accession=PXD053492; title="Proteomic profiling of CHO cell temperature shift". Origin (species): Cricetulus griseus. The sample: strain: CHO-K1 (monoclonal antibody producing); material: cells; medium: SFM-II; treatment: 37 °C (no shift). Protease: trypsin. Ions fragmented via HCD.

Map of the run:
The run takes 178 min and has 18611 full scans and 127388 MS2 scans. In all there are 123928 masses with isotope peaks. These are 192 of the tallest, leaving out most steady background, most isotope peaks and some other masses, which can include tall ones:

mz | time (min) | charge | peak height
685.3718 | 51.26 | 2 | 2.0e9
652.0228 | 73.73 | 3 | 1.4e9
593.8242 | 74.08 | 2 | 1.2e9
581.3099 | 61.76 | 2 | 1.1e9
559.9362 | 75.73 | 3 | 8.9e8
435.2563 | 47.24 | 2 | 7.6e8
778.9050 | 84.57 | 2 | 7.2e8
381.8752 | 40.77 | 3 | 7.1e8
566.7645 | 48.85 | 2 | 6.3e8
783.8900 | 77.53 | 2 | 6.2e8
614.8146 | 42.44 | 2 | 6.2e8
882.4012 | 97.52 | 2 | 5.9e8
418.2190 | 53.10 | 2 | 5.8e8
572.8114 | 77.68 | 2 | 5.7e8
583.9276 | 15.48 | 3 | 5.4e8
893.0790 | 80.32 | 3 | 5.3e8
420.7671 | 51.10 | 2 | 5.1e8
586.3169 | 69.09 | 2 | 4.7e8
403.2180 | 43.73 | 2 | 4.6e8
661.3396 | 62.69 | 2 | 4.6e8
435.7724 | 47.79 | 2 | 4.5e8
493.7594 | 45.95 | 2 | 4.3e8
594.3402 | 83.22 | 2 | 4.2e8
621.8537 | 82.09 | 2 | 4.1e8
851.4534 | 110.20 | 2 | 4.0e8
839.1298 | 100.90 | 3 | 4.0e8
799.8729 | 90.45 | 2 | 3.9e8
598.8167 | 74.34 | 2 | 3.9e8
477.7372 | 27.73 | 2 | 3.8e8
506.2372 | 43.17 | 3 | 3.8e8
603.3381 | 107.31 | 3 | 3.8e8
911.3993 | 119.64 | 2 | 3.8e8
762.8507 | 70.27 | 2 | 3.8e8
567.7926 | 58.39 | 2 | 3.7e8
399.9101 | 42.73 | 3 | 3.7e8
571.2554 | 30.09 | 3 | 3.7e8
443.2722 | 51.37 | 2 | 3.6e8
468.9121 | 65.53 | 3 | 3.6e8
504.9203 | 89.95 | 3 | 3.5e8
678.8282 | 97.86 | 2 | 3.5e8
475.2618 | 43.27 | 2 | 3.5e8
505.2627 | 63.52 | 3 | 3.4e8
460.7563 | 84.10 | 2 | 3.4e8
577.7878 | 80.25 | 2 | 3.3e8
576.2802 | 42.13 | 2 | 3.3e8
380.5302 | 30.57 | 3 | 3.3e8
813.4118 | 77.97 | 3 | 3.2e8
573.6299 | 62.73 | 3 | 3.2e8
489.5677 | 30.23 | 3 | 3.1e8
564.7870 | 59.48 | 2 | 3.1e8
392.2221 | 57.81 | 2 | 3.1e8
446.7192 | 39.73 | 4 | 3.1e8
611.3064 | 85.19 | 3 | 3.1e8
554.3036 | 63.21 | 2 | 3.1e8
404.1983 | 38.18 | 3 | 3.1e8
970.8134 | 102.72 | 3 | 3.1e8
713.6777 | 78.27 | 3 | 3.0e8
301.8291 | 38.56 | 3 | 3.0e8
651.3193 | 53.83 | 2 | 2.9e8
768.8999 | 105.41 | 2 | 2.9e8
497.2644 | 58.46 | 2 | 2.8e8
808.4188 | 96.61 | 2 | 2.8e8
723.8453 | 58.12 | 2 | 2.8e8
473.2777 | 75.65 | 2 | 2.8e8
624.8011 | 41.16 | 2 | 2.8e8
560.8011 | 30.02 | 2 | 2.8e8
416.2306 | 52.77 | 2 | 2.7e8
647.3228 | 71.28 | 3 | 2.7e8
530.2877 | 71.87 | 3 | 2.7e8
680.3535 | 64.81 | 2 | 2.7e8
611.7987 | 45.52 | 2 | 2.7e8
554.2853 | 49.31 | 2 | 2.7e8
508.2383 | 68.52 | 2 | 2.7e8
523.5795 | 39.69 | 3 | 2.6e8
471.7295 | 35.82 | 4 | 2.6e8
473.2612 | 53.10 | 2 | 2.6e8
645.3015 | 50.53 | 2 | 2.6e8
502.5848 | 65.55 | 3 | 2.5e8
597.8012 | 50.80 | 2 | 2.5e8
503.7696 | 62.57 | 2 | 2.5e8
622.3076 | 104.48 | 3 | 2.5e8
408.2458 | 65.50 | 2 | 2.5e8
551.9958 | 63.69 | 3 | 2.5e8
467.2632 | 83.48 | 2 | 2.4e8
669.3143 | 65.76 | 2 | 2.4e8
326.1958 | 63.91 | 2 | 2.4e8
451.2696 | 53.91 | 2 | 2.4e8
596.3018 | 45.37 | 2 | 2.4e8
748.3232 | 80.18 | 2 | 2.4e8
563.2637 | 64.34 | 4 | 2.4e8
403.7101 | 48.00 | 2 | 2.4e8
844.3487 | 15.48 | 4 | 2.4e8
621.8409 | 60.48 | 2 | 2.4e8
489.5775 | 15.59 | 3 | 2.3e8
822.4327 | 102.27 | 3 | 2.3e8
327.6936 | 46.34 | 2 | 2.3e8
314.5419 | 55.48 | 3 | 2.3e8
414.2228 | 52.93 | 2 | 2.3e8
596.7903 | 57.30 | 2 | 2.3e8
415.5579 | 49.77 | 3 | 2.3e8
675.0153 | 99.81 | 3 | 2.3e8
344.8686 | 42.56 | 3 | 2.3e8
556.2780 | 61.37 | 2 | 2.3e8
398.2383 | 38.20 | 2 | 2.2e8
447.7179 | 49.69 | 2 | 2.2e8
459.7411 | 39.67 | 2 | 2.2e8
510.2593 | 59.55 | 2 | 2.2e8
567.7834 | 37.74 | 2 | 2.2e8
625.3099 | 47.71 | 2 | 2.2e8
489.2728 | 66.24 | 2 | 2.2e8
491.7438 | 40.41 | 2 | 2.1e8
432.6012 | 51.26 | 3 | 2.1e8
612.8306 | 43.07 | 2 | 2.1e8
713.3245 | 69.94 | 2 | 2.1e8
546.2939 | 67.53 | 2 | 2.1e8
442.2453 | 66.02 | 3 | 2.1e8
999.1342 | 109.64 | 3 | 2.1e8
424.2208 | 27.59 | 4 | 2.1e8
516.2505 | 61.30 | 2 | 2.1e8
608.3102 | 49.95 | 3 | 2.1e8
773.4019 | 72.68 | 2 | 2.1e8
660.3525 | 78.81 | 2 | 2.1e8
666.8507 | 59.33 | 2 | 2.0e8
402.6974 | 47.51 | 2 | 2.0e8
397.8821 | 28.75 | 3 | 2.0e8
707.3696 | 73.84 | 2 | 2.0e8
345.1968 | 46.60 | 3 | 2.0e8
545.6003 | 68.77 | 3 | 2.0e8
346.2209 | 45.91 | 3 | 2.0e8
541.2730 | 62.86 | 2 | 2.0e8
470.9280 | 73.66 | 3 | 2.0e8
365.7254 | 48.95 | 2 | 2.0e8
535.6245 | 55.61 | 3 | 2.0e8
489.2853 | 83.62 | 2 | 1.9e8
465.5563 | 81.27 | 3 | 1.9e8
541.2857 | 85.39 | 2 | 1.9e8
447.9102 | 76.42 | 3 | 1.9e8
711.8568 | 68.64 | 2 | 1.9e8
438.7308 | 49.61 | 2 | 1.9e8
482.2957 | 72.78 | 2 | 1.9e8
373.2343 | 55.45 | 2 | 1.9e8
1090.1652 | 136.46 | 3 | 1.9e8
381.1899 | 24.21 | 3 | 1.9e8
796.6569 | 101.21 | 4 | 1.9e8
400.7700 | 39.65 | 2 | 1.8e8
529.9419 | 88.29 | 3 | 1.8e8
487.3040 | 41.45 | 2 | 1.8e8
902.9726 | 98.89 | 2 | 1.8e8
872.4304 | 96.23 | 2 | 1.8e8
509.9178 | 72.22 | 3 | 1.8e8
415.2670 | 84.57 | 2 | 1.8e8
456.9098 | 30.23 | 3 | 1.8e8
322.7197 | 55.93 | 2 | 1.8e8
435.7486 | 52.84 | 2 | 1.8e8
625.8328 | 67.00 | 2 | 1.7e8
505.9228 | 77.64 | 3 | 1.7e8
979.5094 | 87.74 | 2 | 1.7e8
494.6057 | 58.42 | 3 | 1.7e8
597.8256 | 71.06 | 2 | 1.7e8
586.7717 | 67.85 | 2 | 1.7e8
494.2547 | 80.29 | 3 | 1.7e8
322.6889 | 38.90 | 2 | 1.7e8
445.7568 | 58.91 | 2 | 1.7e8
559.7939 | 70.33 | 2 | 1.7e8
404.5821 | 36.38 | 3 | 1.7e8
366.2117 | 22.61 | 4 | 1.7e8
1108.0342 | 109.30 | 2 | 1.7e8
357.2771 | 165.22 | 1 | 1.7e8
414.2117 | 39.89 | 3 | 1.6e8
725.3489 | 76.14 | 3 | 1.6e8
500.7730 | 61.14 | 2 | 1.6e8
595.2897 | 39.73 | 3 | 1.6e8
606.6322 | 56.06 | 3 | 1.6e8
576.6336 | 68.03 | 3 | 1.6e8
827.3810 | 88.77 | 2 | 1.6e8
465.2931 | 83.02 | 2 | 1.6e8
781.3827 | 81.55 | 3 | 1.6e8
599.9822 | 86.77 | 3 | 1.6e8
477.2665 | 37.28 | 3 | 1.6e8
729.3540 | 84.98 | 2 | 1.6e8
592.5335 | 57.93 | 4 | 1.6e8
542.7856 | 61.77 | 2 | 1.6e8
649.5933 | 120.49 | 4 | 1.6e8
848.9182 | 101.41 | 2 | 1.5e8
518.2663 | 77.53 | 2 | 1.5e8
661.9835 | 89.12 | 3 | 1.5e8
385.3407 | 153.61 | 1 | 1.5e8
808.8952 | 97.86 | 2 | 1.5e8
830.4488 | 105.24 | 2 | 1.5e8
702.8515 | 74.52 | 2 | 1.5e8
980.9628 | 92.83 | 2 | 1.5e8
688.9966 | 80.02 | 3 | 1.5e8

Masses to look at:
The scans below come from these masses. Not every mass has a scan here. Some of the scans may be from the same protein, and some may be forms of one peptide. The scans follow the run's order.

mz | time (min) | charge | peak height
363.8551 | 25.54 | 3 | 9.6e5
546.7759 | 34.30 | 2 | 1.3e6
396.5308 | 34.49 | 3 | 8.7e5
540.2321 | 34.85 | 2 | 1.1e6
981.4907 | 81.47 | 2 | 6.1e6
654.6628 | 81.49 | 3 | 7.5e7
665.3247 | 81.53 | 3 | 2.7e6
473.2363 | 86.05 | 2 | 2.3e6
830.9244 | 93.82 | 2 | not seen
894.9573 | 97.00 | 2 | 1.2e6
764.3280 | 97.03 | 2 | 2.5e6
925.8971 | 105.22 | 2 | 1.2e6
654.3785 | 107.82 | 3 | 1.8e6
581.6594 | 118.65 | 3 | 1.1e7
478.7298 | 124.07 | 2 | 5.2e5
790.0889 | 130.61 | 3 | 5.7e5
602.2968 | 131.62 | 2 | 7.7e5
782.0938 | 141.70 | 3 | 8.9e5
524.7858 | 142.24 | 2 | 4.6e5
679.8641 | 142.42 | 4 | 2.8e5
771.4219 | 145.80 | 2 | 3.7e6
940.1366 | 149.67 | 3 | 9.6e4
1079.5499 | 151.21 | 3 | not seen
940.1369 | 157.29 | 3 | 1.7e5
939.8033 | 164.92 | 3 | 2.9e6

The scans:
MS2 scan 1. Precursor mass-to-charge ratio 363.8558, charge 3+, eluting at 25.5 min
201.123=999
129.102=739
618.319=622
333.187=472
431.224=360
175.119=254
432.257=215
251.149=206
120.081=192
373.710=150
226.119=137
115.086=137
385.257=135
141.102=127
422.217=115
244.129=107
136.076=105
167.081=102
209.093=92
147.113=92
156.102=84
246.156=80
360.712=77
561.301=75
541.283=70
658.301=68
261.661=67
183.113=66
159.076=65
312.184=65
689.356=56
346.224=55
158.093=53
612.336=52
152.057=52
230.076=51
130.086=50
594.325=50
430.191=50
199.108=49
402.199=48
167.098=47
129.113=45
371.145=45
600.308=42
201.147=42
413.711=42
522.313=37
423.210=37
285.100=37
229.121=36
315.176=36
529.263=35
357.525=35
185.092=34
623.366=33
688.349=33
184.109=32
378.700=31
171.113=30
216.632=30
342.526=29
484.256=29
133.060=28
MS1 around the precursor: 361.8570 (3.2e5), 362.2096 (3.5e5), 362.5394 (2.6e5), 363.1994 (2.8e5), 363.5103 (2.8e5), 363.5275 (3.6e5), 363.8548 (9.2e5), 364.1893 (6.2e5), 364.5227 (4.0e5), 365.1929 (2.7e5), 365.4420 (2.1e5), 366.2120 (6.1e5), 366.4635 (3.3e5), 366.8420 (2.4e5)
Putative peptide: DIDKGEVSAR - 0.99
Fragment assignments: 201.123 a2; 618.319 y6; 333.187 y3; 431.224 y8²⁺; 175.119 y1; 432.257 y4; 373.710 y7²⁺; 422.217 y8-H2O²⁺; 244.129 internal DK; 246.156 y2; 561.301 y5; 658.301 b6; 159.076 internal SA; 158.093 y1-NH3; 430.191 internal DKGE; 167.098 y3²⁺; 129.113 imm(R); 600.308 y6-H2O; 229.121 b2; 315.176 y3-H2O; 529.263 b5; 216.632 y4²⁺

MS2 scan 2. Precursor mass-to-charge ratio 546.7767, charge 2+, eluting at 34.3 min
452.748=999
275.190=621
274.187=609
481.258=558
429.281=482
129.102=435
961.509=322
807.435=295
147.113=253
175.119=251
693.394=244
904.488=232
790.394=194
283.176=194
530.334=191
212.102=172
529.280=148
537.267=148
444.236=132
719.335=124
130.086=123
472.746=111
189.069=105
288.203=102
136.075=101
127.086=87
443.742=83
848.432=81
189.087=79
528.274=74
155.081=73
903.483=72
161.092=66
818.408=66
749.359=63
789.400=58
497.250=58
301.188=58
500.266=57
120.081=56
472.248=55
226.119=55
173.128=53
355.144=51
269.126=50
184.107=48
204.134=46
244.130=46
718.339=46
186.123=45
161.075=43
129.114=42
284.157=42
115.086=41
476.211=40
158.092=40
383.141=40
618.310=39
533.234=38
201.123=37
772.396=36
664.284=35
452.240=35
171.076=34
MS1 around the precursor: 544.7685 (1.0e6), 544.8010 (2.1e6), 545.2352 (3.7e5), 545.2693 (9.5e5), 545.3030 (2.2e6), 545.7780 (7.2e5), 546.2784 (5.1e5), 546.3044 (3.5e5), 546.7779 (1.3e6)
Putative peptide: MGPNYTPGKK - 0.98
Fragment assignments: 452.748 y8²⁺; 481.258 y9²⁺; 429.281 y4; 129.102 y1-H2O; 961.509 y9; 807.435 y7; 147.113 y1; 693.394 y6; 904.488 y8; 283.176 internal PGK; 530.334 y5; 212.102 internal PN; 444.236 y8-NH3²⁺; 130.086 y1-NH3; 472.746 y9-NH3²⁺; 189.069 b2; 136.075 imm(Y); 127.086 internal GP-CO; 443.742 y8-H2O²⁺; 155.081 internal GP; 472.248 y9-H2O²⁺; 269.126 internal GPN; 184.107 internal PN-CO; 186.123 internal GK; 161.075 a2; 476.211 internal PNYT; 383.141 b4-NH3

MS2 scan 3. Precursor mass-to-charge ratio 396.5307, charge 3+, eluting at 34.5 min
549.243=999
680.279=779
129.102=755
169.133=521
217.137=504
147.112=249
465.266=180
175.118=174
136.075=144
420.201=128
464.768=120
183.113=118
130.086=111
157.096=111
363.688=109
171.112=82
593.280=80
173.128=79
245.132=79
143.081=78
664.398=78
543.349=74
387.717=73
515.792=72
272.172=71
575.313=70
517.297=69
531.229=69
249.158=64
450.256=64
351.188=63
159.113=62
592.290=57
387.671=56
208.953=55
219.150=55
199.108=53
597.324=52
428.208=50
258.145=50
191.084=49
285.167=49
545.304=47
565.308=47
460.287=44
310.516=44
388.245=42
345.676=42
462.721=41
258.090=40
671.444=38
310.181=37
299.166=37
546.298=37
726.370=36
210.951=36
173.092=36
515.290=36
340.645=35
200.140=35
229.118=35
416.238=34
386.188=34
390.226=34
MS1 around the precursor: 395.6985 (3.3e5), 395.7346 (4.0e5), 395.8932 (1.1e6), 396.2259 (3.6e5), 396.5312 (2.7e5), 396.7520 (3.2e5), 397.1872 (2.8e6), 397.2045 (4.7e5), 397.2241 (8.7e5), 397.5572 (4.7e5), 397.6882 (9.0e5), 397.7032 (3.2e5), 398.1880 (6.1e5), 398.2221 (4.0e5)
Putative peptide: RGHVFEESQV - 0.50
Fragment assignments: 363.688 b6²⁺; 450.256 b4; 351.188 b3; 597.324 b5; 428.208 b7²⁺; 462.721 b8-H2O²⁺; 299.166 b5²⁺; 726.370 b6; 229.118 y2-NH3

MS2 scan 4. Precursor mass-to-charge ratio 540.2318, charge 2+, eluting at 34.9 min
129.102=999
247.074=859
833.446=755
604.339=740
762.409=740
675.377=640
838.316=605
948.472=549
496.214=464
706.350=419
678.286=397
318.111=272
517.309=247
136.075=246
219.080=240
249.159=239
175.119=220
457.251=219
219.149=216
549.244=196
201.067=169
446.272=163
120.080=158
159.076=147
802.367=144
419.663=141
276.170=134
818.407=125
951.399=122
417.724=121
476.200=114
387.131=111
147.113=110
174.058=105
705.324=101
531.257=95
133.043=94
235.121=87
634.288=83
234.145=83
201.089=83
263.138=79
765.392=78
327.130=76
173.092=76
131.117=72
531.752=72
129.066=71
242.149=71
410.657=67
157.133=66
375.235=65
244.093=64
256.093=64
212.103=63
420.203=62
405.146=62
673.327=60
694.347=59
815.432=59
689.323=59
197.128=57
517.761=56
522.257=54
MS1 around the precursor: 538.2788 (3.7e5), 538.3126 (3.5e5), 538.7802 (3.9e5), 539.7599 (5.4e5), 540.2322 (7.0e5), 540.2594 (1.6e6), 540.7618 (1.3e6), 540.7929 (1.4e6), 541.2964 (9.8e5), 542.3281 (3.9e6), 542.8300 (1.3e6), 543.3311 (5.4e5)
Putative peptide: GALC[+57.0215]EENMR - 0.99
Fragment assignments: 838.316 y6; 678.286 y5; 175.119 y1; 549.244 y4; 419.663 y6²⁺; 951.399 y7; 476.200 y7²⁺; 133.043 imm(C(cam)); 129.066 b2; 242.149 b3; 410.657 y6-H2O²⁺; 420.203 y3

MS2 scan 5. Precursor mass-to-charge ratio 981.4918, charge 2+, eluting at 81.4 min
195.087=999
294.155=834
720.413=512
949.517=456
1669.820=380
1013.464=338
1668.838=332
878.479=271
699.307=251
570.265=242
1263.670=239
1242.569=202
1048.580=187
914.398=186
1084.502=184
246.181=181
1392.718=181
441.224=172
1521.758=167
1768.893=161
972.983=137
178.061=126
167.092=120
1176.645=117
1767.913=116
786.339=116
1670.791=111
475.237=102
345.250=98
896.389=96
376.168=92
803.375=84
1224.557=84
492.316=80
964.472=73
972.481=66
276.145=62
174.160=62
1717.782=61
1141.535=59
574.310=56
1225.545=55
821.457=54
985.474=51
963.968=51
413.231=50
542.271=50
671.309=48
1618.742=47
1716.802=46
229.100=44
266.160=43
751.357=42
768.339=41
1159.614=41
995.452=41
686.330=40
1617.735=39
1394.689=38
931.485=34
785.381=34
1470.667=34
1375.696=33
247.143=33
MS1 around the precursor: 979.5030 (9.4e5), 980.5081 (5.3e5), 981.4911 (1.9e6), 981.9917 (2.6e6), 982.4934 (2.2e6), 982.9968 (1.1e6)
Putative peptide: GHVFEESQVAGTPMFVVK - 0.99
Fragment assignments: 195.087 b2; 294.155 b3; 720.413 y6; 949.517 y9; 1013.464 b9; 1668.838 y15; 878.479 y8; 699.307 b6; 570.265 b5; 1263.670 y12; 1242.569 b12; 1048.580 y10; 914.398 b8; 1084.502 b10; 246.181 y2; 1392.718 y13; 441.224 b4; 1521.758 y14; 972.983 precursor-NH3²⁺; 167.092 a2; 1176.645 y11; 786.339 b7; 475.237 internal PMFV; 345.250 y3; 896.389 b8-H2O; 376.168 internal PMF; 1224.557 b12-H2O; 492.316 y4; 972.481 precursor-H2O²⁺; 276.145 b3-H2O; 1141.535 b11; 1225.545 b12-NH3; 821.457 y7; 985.474 a9; 413.231 a4; 542.271 a5; 671.309 a6; 1618.742 b15 isotope; 1716.802 b16; 229.100 internal PM; 266.160 a3; 1159.614 y11-NH3; 995.452 b9-H2O; 1617.735 b15; 1470.667 b14; 1375.696 y13-NH3; 247.143 internal VF

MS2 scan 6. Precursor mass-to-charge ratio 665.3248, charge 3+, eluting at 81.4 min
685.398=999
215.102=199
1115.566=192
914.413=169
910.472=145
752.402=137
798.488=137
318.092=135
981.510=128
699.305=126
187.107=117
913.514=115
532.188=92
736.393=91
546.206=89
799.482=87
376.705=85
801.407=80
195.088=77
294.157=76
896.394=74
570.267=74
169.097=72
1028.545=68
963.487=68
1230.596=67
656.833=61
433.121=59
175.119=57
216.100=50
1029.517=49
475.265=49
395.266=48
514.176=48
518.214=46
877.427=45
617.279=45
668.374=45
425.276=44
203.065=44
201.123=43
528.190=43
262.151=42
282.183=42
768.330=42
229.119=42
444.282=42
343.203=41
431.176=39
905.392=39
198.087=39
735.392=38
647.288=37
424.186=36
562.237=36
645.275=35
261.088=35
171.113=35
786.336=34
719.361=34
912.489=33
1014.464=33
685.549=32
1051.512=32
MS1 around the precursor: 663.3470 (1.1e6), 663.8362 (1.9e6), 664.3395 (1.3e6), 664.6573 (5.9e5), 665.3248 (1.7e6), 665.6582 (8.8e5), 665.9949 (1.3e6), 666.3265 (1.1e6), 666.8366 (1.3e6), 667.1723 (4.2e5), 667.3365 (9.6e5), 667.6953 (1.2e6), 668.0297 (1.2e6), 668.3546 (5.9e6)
Against scan 5, this peptide measures about 31.98 Da heavier. The peaks in common include scan 5's b2, b3, b5, b6 and b7. Shifted by that mass: scan 5's y6 to 752.402, y8 to 910.472, y9 to 981.510.
Putative peptide: GHVFEESQVAGTPM[+31.9898]FVVK - 0.85
Fragment assignments: 910.472 y8; 752.402 y6; 981.510 y9; 699.305 b6; 376.705 y6²⁺; 195.088 b2; 294.157 b3; 896.394 b8-H2O; 570.267 b5; 963.487 y9-H2O; 768.330 b7-H2O; 786.336 b7

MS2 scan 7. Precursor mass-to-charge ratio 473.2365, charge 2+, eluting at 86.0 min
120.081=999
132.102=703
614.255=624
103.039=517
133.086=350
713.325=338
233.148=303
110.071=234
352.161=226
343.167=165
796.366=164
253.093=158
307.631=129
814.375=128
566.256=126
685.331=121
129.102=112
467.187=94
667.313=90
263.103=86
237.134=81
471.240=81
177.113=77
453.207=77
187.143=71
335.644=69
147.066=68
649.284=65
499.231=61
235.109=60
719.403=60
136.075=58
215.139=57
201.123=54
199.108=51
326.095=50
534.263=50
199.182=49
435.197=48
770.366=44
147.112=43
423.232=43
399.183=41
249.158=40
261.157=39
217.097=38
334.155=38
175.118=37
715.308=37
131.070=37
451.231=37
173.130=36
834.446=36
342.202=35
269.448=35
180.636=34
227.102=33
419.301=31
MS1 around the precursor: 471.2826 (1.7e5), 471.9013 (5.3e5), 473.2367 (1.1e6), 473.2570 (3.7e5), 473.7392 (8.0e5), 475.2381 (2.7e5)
Putative peptide: FDVHDVTL - 0.95
Fragment assignments: 120.081 imm(F); 132.102 y1; 614.255 b5; 713.325 b6; 233.148 y2; 110.071 imm(H); 352.161 internal DVH; 796.366 b7-H2O; 253.093 internal HD; 307.631 b5²⁺; 814.375 b7; 685.331 a6; 467.187 internal DVHD; 263.103 b2; 237.134 internal VH; 453.207 internal HDVT; 499.231 b4; 235.109 a2; 215.139 y2-H2O; 201.123 internal VT; 451.231 internal VHDV; 173.130 internal VT-CO

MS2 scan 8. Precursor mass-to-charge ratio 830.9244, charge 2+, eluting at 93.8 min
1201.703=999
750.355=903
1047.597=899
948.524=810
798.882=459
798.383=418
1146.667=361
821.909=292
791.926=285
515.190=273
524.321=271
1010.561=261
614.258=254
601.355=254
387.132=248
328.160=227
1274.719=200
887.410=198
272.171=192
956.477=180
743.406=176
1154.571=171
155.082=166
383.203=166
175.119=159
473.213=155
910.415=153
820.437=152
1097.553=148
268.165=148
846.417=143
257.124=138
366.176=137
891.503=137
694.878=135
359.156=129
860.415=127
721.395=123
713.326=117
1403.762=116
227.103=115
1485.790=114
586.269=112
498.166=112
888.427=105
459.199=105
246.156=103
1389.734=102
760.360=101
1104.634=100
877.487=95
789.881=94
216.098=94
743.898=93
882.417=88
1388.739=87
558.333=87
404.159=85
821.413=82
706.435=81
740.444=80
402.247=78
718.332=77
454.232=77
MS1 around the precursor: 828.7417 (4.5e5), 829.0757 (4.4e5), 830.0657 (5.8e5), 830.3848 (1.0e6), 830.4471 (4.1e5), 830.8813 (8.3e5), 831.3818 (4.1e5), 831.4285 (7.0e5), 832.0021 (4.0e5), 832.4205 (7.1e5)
Putative peptide: C[+57.0215]PEQVVGGIYGVLNR - 0.99
Fragment assignments: 1047.597 y10; 948.524 y9; 1146.667 y11; 515.190 b4; 614.258 b5; 387.132 b3; 1274.719 y12; 175.119 y1; 891.503 y8; 721.395 y6; 713.326 b6; 1403.762 y13; 498.166 b4-NH3; 558.333 y5; 402.247 y3; 454.232 internal PEQV

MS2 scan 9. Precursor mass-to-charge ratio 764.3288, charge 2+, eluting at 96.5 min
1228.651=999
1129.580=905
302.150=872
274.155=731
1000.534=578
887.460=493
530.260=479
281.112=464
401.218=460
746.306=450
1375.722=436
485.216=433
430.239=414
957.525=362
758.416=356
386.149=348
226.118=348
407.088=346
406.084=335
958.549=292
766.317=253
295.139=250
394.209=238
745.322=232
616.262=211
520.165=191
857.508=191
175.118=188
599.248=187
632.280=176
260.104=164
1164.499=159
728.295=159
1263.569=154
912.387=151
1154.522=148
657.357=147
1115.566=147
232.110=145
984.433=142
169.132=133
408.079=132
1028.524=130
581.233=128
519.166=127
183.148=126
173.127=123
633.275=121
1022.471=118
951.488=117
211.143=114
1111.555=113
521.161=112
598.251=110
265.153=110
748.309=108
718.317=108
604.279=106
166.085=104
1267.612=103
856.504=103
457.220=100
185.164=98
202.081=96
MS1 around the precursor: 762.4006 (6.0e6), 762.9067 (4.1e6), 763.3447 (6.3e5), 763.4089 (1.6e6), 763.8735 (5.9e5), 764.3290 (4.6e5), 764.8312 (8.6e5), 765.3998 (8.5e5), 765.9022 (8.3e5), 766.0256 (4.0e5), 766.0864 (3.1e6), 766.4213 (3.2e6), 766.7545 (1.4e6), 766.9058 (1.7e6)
Putative peptide: SNTGGQAFPQC[+57.0215]VFD - 0.55
Fragment assignments: 281.112 y2; 746.306 b8-NH3; 745.322 b8-H2O; 616.262 b7; 599.248 b7-NH3; 912.387 y7; 598.251 b7-H2O; 748.309 y6-NH3; 202.081 b2

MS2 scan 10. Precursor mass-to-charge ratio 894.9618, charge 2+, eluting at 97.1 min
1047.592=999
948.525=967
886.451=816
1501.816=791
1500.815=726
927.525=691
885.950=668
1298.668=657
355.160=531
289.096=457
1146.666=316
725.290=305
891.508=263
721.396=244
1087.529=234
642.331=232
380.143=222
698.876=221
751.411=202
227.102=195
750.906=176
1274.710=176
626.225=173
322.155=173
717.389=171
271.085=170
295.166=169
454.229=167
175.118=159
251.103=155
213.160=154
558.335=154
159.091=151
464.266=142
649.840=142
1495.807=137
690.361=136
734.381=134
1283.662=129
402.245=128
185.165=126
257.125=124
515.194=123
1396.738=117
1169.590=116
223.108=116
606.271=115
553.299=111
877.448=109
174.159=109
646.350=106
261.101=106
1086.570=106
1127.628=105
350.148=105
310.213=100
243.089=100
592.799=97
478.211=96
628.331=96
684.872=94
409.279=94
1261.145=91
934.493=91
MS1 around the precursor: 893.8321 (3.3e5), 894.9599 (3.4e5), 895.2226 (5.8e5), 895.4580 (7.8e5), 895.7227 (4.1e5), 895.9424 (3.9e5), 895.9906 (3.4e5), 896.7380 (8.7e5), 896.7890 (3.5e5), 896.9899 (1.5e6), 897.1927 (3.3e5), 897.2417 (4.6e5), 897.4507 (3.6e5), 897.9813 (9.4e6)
Compared with scan 8, this peptide measures about 128.07 Da heavier. The peaks in common include that scan's y3, y5, y6, y8, y9, y10, y11 and y12. Moved by the same mass: scan 8's b3 to 515.194 (b4 here).
Putative peptide: QC[+57.0215]PEQVVGGIYGVLNR - 0.90
Fragment assignments: 1047.592 y10; 948.525 y9; 886.451 precursor-NH3²⁺; 1501.816 y14 isotope; 1500.815 y14; 885.950 precursor-H2O²⁺; 355.160 internal PEQ; 289.096 b2; 1146.666 y11; 725.290 b6-NH3; 891.508 y8; 721.396 y6; 751.411 y14²⁺ isotope; 227.102 internal PE; 750.906 y14²⁺; 1274.710 y12; 626.225 b5-NH3; 271.085 b2-H2O; 454.229 internal PEQV; 175.118 y1; 213.160 internal VL; 558.335 y5; 402.245 y3; 185.165 internal VL-CO; 515.194 b4; 553.299 internal PEQVV; 261.101 a2

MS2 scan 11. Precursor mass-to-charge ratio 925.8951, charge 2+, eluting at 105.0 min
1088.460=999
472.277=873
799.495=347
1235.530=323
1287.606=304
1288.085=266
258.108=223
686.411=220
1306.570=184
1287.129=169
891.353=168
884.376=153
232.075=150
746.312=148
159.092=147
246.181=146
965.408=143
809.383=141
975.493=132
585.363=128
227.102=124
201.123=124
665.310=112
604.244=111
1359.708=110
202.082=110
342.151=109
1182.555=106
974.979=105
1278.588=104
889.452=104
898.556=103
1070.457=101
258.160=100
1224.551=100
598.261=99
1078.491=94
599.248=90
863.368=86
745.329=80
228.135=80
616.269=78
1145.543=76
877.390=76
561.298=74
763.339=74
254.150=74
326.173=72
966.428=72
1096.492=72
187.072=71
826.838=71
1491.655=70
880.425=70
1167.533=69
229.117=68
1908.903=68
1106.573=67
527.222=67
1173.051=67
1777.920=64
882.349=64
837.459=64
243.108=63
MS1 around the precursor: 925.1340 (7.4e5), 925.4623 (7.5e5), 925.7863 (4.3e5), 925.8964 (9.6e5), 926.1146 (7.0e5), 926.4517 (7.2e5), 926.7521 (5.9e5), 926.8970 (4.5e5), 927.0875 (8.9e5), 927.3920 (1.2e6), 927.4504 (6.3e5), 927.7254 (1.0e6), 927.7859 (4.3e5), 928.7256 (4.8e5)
Putative peptide: SNTGGQAFPQC[+57.0215]VFDHW - 0.90
Fragment assignments: 1088.460 y8; 1235.530 y9; 1306.570 y10; 746.312 b8-NH3; 159.092 imm(W); 604.244 y4; 202.082 b2; 342.151 y2; 1070.457 y8-H2O; 598.261 b7-H2O; 599.248 b7-NH3; 745.329 b8-H2O; 616.269 b7; 763.339 b8; 1491.655 y12; 527.222 b6-H2O; 243.108 internal GGQ

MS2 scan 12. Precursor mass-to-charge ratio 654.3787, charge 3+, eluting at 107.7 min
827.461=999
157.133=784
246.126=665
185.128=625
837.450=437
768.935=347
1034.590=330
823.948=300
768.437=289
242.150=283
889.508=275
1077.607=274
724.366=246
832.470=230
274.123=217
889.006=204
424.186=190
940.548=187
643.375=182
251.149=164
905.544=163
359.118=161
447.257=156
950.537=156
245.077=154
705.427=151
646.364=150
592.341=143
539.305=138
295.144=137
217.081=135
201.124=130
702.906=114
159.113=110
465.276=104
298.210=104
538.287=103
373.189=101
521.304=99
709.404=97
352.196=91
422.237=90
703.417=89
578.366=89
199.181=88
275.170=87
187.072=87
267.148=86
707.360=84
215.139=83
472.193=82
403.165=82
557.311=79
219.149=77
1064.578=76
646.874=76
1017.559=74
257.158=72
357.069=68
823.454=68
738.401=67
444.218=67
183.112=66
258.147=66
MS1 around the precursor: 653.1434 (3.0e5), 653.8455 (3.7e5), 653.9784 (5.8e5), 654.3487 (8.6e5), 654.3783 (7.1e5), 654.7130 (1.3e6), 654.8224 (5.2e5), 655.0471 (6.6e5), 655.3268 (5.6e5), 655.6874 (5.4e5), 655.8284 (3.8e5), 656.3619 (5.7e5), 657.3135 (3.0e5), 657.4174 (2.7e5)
Putative peptide: ALLQMITIHLPSPVTAQK - 0.99
Fragment assignments: 827.461 y8; 157.133 a2; 185.128 b2; 768.935 y14²⁺ isotope; 823.948 y15-NH3²⁺; 768.437 y14²⁺; 242.150 internal LQ; 889.508 y16²⁺ isotope; 1077.607 y10; 832.470 y15²⁺; 889.006 y16²⁺; 940.548 y9; 643.375 y6; 251.149 internal IH; 447.257 y4; 646.364 y12²⁺; 539.305 y10²⁺; 201.124 internal VT; 702.906 y13²⁺; 298.210 b3; 373.189 internal LQM; 352.196 internal TIH; 275.170 y2; 215.139 internal IT; 557.311 b5; 823.454 y15-H2O²⁺; 183.112 internal VT-H2O; 258.147 y2-NH3

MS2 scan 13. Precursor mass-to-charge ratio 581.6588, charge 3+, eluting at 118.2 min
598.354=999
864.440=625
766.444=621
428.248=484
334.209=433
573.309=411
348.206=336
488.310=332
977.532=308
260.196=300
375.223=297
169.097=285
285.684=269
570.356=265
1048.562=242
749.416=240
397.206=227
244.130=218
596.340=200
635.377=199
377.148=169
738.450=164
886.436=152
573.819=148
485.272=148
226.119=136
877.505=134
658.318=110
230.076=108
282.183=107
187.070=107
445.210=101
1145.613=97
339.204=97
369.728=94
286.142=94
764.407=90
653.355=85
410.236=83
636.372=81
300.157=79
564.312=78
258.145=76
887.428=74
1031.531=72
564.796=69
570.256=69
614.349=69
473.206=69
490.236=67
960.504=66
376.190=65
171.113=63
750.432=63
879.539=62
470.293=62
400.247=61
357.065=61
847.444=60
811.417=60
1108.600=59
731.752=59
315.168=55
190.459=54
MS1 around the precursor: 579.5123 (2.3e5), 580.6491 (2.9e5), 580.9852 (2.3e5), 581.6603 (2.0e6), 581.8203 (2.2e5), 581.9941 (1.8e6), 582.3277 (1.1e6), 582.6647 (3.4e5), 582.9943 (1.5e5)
Putative peptide: GLKEGIPALDNFLDKL - 0.99
Fragment assignments: 598.354 b6; 864.440 y7; 766.444 b8; 428.248 b4; 573.309 y10²⁺; 348.206 b7²⁺; 488.310 y4; 977.532 y8; 260.196 y2; 375.223 y3; 169.097 internal PA; 570.356 a6; 1048.562 y9; 749.416 y6; 397.206 internal EGIP; 244.130 internal DK; 635.377 y5; 738.450 a8; 485.272 b5; 658.318 internal PALDNF; 230.076 internal DN; 282.183 b3-NH3; 187.070 internal EG; 1145.613 y10; 339.204 b7-H2O²⁺; 410.236 b4-H2O; 300.157 internal EGI; 564.312 y10-H2O²⁺; 258.145 internal KE; 1031.531 y9-NH3; 564.796 y10-NH3²⁺; 960.504 y8-NH3; 171.113 b2; 879.539 b9; 470.293 y4-H2O; 1108.600 b11; 315.168 internal KEG

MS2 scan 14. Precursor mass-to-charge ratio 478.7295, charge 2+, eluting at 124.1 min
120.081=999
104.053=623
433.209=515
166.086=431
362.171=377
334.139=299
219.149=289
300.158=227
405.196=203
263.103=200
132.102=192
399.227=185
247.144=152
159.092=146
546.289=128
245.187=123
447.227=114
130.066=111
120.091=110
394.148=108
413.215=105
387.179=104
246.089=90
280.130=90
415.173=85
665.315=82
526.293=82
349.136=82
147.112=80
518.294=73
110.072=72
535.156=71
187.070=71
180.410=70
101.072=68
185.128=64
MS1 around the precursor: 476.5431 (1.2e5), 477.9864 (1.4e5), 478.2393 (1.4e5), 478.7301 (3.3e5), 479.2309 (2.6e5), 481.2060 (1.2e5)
Putative peptide: VFDAIMNF - 0.99
Fragment assignments: 120.081 imm(F); 104.053 imm(M); 433.209 b4; 166.086 y1; 362.171 b3; 334.139 internal FDA; 219.149 a2; 300.158 internal DAI; 263.103 y2-NH3; 247.144 b2; 546.289 b5; 447.227 internal FDAI; 394.148 y3-NH3; 246.089 internal MN; 280.130 y2; 518.294 a5; 187.070 internal DA; 185.128 internal AI

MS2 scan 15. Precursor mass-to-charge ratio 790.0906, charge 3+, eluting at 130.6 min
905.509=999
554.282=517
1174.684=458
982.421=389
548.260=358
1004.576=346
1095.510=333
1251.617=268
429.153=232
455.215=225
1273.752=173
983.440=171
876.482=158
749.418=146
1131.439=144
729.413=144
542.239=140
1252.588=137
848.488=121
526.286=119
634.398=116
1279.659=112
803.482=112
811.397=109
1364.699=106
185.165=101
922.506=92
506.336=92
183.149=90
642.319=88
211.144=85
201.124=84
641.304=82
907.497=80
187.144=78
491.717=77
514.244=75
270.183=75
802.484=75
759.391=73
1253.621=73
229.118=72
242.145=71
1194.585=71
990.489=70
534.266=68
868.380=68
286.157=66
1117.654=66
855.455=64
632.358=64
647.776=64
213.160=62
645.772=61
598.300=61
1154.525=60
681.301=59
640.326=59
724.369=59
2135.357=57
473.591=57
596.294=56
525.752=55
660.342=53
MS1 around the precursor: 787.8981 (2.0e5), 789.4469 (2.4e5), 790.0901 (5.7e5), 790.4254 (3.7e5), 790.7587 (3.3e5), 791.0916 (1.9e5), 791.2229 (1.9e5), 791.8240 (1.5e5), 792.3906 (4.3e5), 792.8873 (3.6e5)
Putative peptide: PIEDVPC[+57.0215]GNIVGLVGVDQFLVK - 0.99
Fragment assignments: 905.509 y8; 554.282 b5; 1174.684 y11; 982.421 b9; 1004.576 y9; 1095.510 b10; 1251.617 b12; 429.153 internal PC[+57.0215]GN; 455.215 b4; 1273.752 y12; 749.418 y6; 542.239 internal PC[+57.0215]GNI; 848.488 y7; 526.286 a5; 634.398 y5; 1364.699 b13; 185.165 internal IV-CO; 506.336 y4; 183.149 a2; 211.144 b2; 641.304 internal PC[+57.0215]GNIV; 270.183 internal IVG; 1194.585 b11; 868.380 b8; 1117.654 y10; 213.160 internal IV

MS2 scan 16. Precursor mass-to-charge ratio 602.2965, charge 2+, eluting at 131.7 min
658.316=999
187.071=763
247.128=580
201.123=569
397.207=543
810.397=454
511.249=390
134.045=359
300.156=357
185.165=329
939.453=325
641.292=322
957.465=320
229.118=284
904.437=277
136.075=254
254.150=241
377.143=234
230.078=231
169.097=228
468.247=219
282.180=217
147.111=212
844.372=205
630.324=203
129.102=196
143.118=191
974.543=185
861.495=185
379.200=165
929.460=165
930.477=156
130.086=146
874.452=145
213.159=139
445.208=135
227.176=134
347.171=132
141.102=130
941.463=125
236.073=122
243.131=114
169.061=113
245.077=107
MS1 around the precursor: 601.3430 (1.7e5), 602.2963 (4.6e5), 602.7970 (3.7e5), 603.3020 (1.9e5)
Putative peptide: EGIPALDNFLD - 0.99
Fragment assignments: 658.316 internal PALDNF; 187.071 b2; 247.128 y2; 397.207 b4; 810.397 b8; 511.249 internal PALDN; 134.045 y1; 300.156 b3; 939.453 b9-H2O; 957.465 b9; 229.118 y2-H2O; 904.437 y8; 377.143 internal DNF; 468.247 b5; 282.180 internal IPA; 379.200 b4-H2O; 169.061 b2-H2O

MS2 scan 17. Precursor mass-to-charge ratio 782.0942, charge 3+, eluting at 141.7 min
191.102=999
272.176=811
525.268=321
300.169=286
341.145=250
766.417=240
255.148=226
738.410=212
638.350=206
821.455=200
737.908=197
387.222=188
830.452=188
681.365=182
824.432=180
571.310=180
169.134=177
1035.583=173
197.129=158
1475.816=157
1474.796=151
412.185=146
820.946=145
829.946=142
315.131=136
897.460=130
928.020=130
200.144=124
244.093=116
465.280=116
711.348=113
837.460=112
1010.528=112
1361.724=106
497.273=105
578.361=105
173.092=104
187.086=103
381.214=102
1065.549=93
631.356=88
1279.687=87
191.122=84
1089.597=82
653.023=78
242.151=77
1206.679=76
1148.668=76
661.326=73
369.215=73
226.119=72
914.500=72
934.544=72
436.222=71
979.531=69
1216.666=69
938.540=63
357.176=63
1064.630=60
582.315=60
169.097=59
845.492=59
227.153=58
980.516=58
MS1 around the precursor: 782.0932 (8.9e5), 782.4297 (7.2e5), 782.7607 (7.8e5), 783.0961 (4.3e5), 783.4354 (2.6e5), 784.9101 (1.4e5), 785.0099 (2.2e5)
Putative peptide: WLPAGDALLQMITIHLPSPVTA - 0.99
Fragment assignments: 191.102 y2; 272.176 a2; 525.268 internal PAGDAL; 300.169 b2; 341.145 internal PAGD; 821.455 y8; 387.222 y4; 824.432 b8; 571.310 y6; 1035.583 y10; 412.185 internal PAGDA; 315.131 internal AGDA; 244.093 internal AGD; 465.280 internal ITIH; 711.348 b7; 173.092 y2-H2O; 381.214 internal PSPV; 631.356 y12-H2O²⁺; 1279.687 y12; 1148.668 y11; 369.215 y4-H2O; 226.119 internal PAG; 934.544 y9; 979.531 b18²⁺; 357.176 internal GDAL

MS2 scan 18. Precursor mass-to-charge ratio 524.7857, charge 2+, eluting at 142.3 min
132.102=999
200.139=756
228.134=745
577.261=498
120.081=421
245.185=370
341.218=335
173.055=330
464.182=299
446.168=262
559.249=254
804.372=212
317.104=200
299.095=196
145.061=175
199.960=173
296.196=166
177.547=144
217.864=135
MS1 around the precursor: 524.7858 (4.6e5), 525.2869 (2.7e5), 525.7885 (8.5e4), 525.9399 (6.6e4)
Putative peptide: DGSGFLINLI - 0.99
Fragment assignments: 132.102 y1; 200.139 internal IN-CO; 228.134 internal IN; 577.261 b6; 120.081 imm(F); 245.185 y2; 341.218 y3-H2O; 173.055 b2; 464.182 b5; 446.168 b5-H2O; 559.249 b6-H2O; 317.104 b4; 299.095 b4-H2O; 145.061 a2

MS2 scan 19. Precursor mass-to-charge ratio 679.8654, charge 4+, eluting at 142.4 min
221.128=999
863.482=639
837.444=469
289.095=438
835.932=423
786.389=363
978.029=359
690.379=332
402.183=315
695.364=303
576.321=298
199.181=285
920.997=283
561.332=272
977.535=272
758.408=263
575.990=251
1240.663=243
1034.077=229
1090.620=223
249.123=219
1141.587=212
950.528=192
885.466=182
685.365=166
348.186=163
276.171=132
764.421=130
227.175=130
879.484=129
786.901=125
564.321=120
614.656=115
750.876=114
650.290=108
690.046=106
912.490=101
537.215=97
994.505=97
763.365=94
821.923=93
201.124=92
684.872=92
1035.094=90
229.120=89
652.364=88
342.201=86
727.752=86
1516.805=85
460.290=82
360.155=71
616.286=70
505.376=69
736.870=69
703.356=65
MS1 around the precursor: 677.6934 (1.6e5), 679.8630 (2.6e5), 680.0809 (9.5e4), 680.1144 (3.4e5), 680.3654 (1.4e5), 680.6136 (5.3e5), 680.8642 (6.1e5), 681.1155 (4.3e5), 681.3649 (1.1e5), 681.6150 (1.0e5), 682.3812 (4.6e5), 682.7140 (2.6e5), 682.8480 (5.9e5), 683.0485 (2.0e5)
Putative peptide: TFC[+57.0215]QLILDPIFKVFDAIMNFRK - 0.99
Fragment assignments: 221.128 a2; 863.482 y14²⁺; 289.095 internal C[+57.0215]Q; 978.029 y16²⁺ isotope; 402.183 internal C[+57.0215]QL; 695.364 y5; 576.321 y14³⁺ isotope; 199.181 internal LI-CO; 920.997 y15²⁺; 977.535 y16²⁺; 758.408 y12²⁺; 575.990 y14³⁺; 1240.663 y10; 1034.077 y17²⁺; 1090.620 y18²⁺; 249.123 b2; 1141.587 y9; 348.186 y5²⁺; 276.171 internal FK; 227.175 internal LI; 879.484 y7; 564.321 y4; 650.290 b5; 912.490 y15-NH3²⁺; 537.215 b4; 994.505 y8; 201.124 internal LD-CO; 684.872 y11²⁺; 229.120 internal LD; 342.201 internal ILD
Looks chimeric with: VKEDEDDKTVLDLAVVLFETATLR, charge 4, m/z 680.61; its peaks: 460.290 y4; 561.332 y5; 690.379 y6; 837.444 y7; 950.528 y8

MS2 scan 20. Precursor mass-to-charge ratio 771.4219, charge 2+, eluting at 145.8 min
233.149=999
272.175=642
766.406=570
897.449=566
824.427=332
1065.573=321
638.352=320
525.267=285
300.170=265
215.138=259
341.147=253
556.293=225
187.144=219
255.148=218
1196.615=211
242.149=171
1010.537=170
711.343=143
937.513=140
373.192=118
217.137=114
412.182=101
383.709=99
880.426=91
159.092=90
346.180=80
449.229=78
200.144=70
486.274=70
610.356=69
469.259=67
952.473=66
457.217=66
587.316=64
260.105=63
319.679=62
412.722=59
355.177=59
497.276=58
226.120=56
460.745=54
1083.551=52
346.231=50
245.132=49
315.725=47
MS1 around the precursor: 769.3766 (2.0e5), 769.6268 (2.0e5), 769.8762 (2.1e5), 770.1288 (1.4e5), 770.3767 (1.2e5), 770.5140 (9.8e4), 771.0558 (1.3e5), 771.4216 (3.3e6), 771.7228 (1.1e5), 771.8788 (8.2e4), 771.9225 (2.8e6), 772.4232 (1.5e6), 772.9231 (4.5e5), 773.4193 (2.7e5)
Against scan 17, the neutral mass is about 802.43 Da lighter. Shared peaks include that scan's b2, b7 and b8. Moved by the same mass: scan 17's y10 to 233.149 (y2 here), y11 to 346.231 (y3 here).
Putative peptide: WLPAGDALLQMITI - 0.99
Fragment assignments: 233.149 y2; 272.175 a2; 824.427 b8; 1065.573 b10; 525.267 internal PAGDAL; 300.170 b2; 215.138 y2-H2O; 341.147 internal PAGD; 1196.615 b11; 242.149 internal LQ; 711.343 b7; 937.513 b9; 373.192 internal LQM; 217.137 internal MI-CO; 412.182 internal PAGDA; 159.092 imm(W); 346.180 internal MIT; 486.274 internal LLQM; 587.316 y5-H2O; 260.105 internal QM; 226.120 internal PAG; 346.231 y3; 245.132 internal MI

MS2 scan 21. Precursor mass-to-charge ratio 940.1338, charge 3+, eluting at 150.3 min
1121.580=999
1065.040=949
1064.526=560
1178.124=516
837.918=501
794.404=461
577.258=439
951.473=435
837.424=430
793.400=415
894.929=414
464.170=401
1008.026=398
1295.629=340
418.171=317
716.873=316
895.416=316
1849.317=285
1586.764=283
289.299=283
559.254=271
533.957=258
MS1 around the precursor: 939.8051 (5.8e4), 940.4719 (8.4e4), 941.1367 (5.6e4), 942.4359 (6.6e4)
Putative peptide: unknown

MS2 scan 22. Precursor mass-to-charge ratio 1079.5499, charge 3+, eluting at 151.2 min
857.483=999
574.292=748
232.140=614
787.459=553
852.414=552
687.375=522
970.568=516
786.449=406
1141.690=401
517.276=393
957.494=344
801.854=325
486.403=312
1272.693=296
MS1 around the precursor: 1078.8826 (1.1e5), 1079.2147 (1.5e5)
Putative peptide: ALLEDYFPDSENLEVGGLMAVLAVIGGIDGR at M+3 - 0.80; or ALLEDYFPDSEN[+0.9840]LEVGGLMAVLAVIGGIDGR at M+2 - 0.10
A deamidated peptide is hard to tell from a heavier isotope of the unmodified one.
Fragment assignments (best match): 857.483 y9; 574.292 y6; 232.140 y2; 787.459 y8 isotope; 852.414 b7; 687.375 y7; 970.568 y10; 786.449 y8; 517.276 y5

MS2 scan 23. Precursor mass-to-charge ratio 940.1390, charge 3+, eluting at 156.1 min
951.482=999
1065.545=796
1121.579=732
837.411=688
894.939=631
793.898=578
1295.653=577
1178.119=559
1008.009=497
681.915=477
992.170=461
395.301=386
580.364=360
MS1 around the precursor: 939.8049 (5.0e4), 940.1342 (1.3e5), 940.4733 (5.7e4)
Putative peptide: no reliable match

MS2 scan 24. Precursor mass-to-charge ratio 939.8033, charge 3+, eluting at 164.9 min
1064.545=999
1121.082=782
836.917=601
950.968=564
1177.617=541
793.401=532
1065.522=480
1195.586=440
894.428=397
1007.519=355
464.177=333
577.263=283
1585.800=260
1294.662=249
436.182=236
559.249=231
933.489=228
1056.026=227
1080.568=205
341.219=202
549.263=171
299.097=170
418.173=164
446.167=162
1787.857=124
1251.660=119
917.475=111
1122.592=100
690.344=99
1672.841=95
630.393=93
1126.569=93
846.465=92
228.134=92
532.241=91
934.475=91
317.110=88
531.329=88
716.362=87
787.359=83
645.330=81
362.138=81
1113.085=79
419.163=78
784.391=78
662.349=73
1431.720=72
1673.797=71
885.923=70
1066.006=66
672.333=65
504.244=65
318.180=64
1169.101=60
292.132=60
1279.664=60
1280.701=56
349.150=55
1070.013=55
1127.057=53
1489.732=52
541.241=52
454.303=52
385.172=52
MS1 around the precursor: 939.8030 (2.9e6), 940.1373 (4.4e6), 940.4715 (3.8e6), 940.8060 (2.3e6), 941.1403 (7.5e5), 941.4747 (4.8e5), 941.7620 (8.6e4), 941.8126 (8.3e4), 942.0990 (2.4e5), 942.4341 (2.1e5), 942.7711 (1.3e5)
Relative to scan 18, the neutral mass is about 1768.83 Da heavier. Shared peaks include scan 18's b4, b5 and b6.
Putative peptide: DGSGFLINLIDSPGHVDFSSEVTAALR - 0.99
Fragment assignments: 1064.545 y20²⁺; 1121.082 y21²⁺; 836.917 y16²⁺; 950.968 y18²⁺; 1177.617 y22²⁺; 793.401 y15²⁺; 1195.586 y11; 894.428 y17²⁺; 1007.519 y19²⁺; 464.177 b5; 577.263 b6; 1585.800 y15; 1294.662 y12; 436.182 a5; 559.249 b6-H2O; 933.489 y9; 1056.026 y20-NH3²⁺; 1080.568 y10; 341.219 internal LIN; 549.263 a6; 299.097 b4-H2O; 446.167 b5-H2O; 1787.857 y17; 917.475 b9; 690.344 b7; 1672.841 y16; 630.393 y6; 846.465 y8; 228.134 internal IN; 317.110 b4; 531.329 y5; 716.362 y13²⁺; 787.359 b8-NH3; 784.391 y15-H2O²⁺; 662.349 a7; 1431.720 y13; 885.923 y17-NH3²⁺; 672.333 b7-H2O; 318.180 internal GFL; 1169.101 y22-NH3²⁺; 1279.664 y24²⁺; 349.150 internal GSGF; 454.303 internal LINL

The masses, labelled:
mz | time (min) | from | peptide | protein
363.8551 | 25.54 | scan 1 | DIDKGEVSAR | EEF2
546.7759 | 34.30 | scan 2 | MGPNYTPGKK | EEF2
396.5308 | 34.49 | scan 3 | RGHVFEESQV (uncertain) | EEF2, if the peptide is right
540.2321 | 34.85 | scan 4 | GALC[+57.0215]EENMR | EEF2
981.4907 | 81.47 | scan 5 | GHVFEESQVAGTPMFVVK | EEF2
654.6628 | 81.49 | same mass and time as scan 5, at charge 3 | GHVFEESQVAGTPMFVVK | EEF2
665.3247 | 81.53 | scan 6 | GHVFEESQVAGTPM[+31.9898]FVVK | EEF2
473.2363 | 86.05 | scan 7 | FDVHDVTL | EEF2
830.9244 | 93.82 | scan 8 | C[+57.0215]PEQVVGGIYGVLNR | EEF2
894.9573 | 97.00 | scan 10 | QC[+57.0215]PEQVVGGIYGVLNR | EEF2
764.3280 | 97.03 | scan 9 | SNTGGQAFPQC[+57.0215]VFD (uncertain) | EEF2, if the peptide is right
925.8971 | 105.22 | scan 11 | SNTGGQAFPQC[+57.0215]VFDHW | EEF2
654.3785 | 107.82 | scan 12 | ALLQMITIHLPSPVTAQK | EEF2
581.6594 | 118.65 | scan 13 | GLKEGIPALDNFLDKL | EEF2
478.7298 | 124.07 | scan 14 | VFDAIMNF | a variant or close relative of EEF2
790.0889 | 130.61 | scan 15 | PIEDVPC[+57.0215]GNIVGLVGVDQFLVK | EEF2
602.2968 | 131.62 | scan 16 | EGIPALDNFLD | EEF2
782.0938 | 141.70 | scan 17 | WLPAGDALLQMITIHLPSPVTA | EEF2
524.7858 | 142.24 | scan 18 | DGSGFLINLI | EEF2
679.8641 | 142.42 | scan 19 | TFC[+57.0215]QLILDPIFKVFDAIMNFRK | a variant or close relative of EEF2
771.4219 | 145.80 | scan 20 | WLPAGDALLQMITI | EEF2
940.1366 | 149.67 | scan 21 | unknown | -
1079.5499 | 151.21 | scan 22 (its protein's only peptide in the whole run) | ALLEDYFPDSENLEVGGLMAVLAVIGGIDGR at M+3 (uncertain) | Herc2 (rests on one peptide)
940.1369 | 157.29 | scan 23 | unknown | -
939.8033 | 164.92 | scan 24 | DGSGFLINLIDSPGHVDFSSEVTAALR | EEF2

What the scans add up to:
- Scans 1, 2, 4, 5, 6, 7, 8, 10, 11, 12, 13, 14, 15, 16, 17, 18, 19, 20 and 24: 18 peptides of Elongation factor 2 (EEF2, P09445) or of its close relatives. Scans 3 and 9 may belong here too.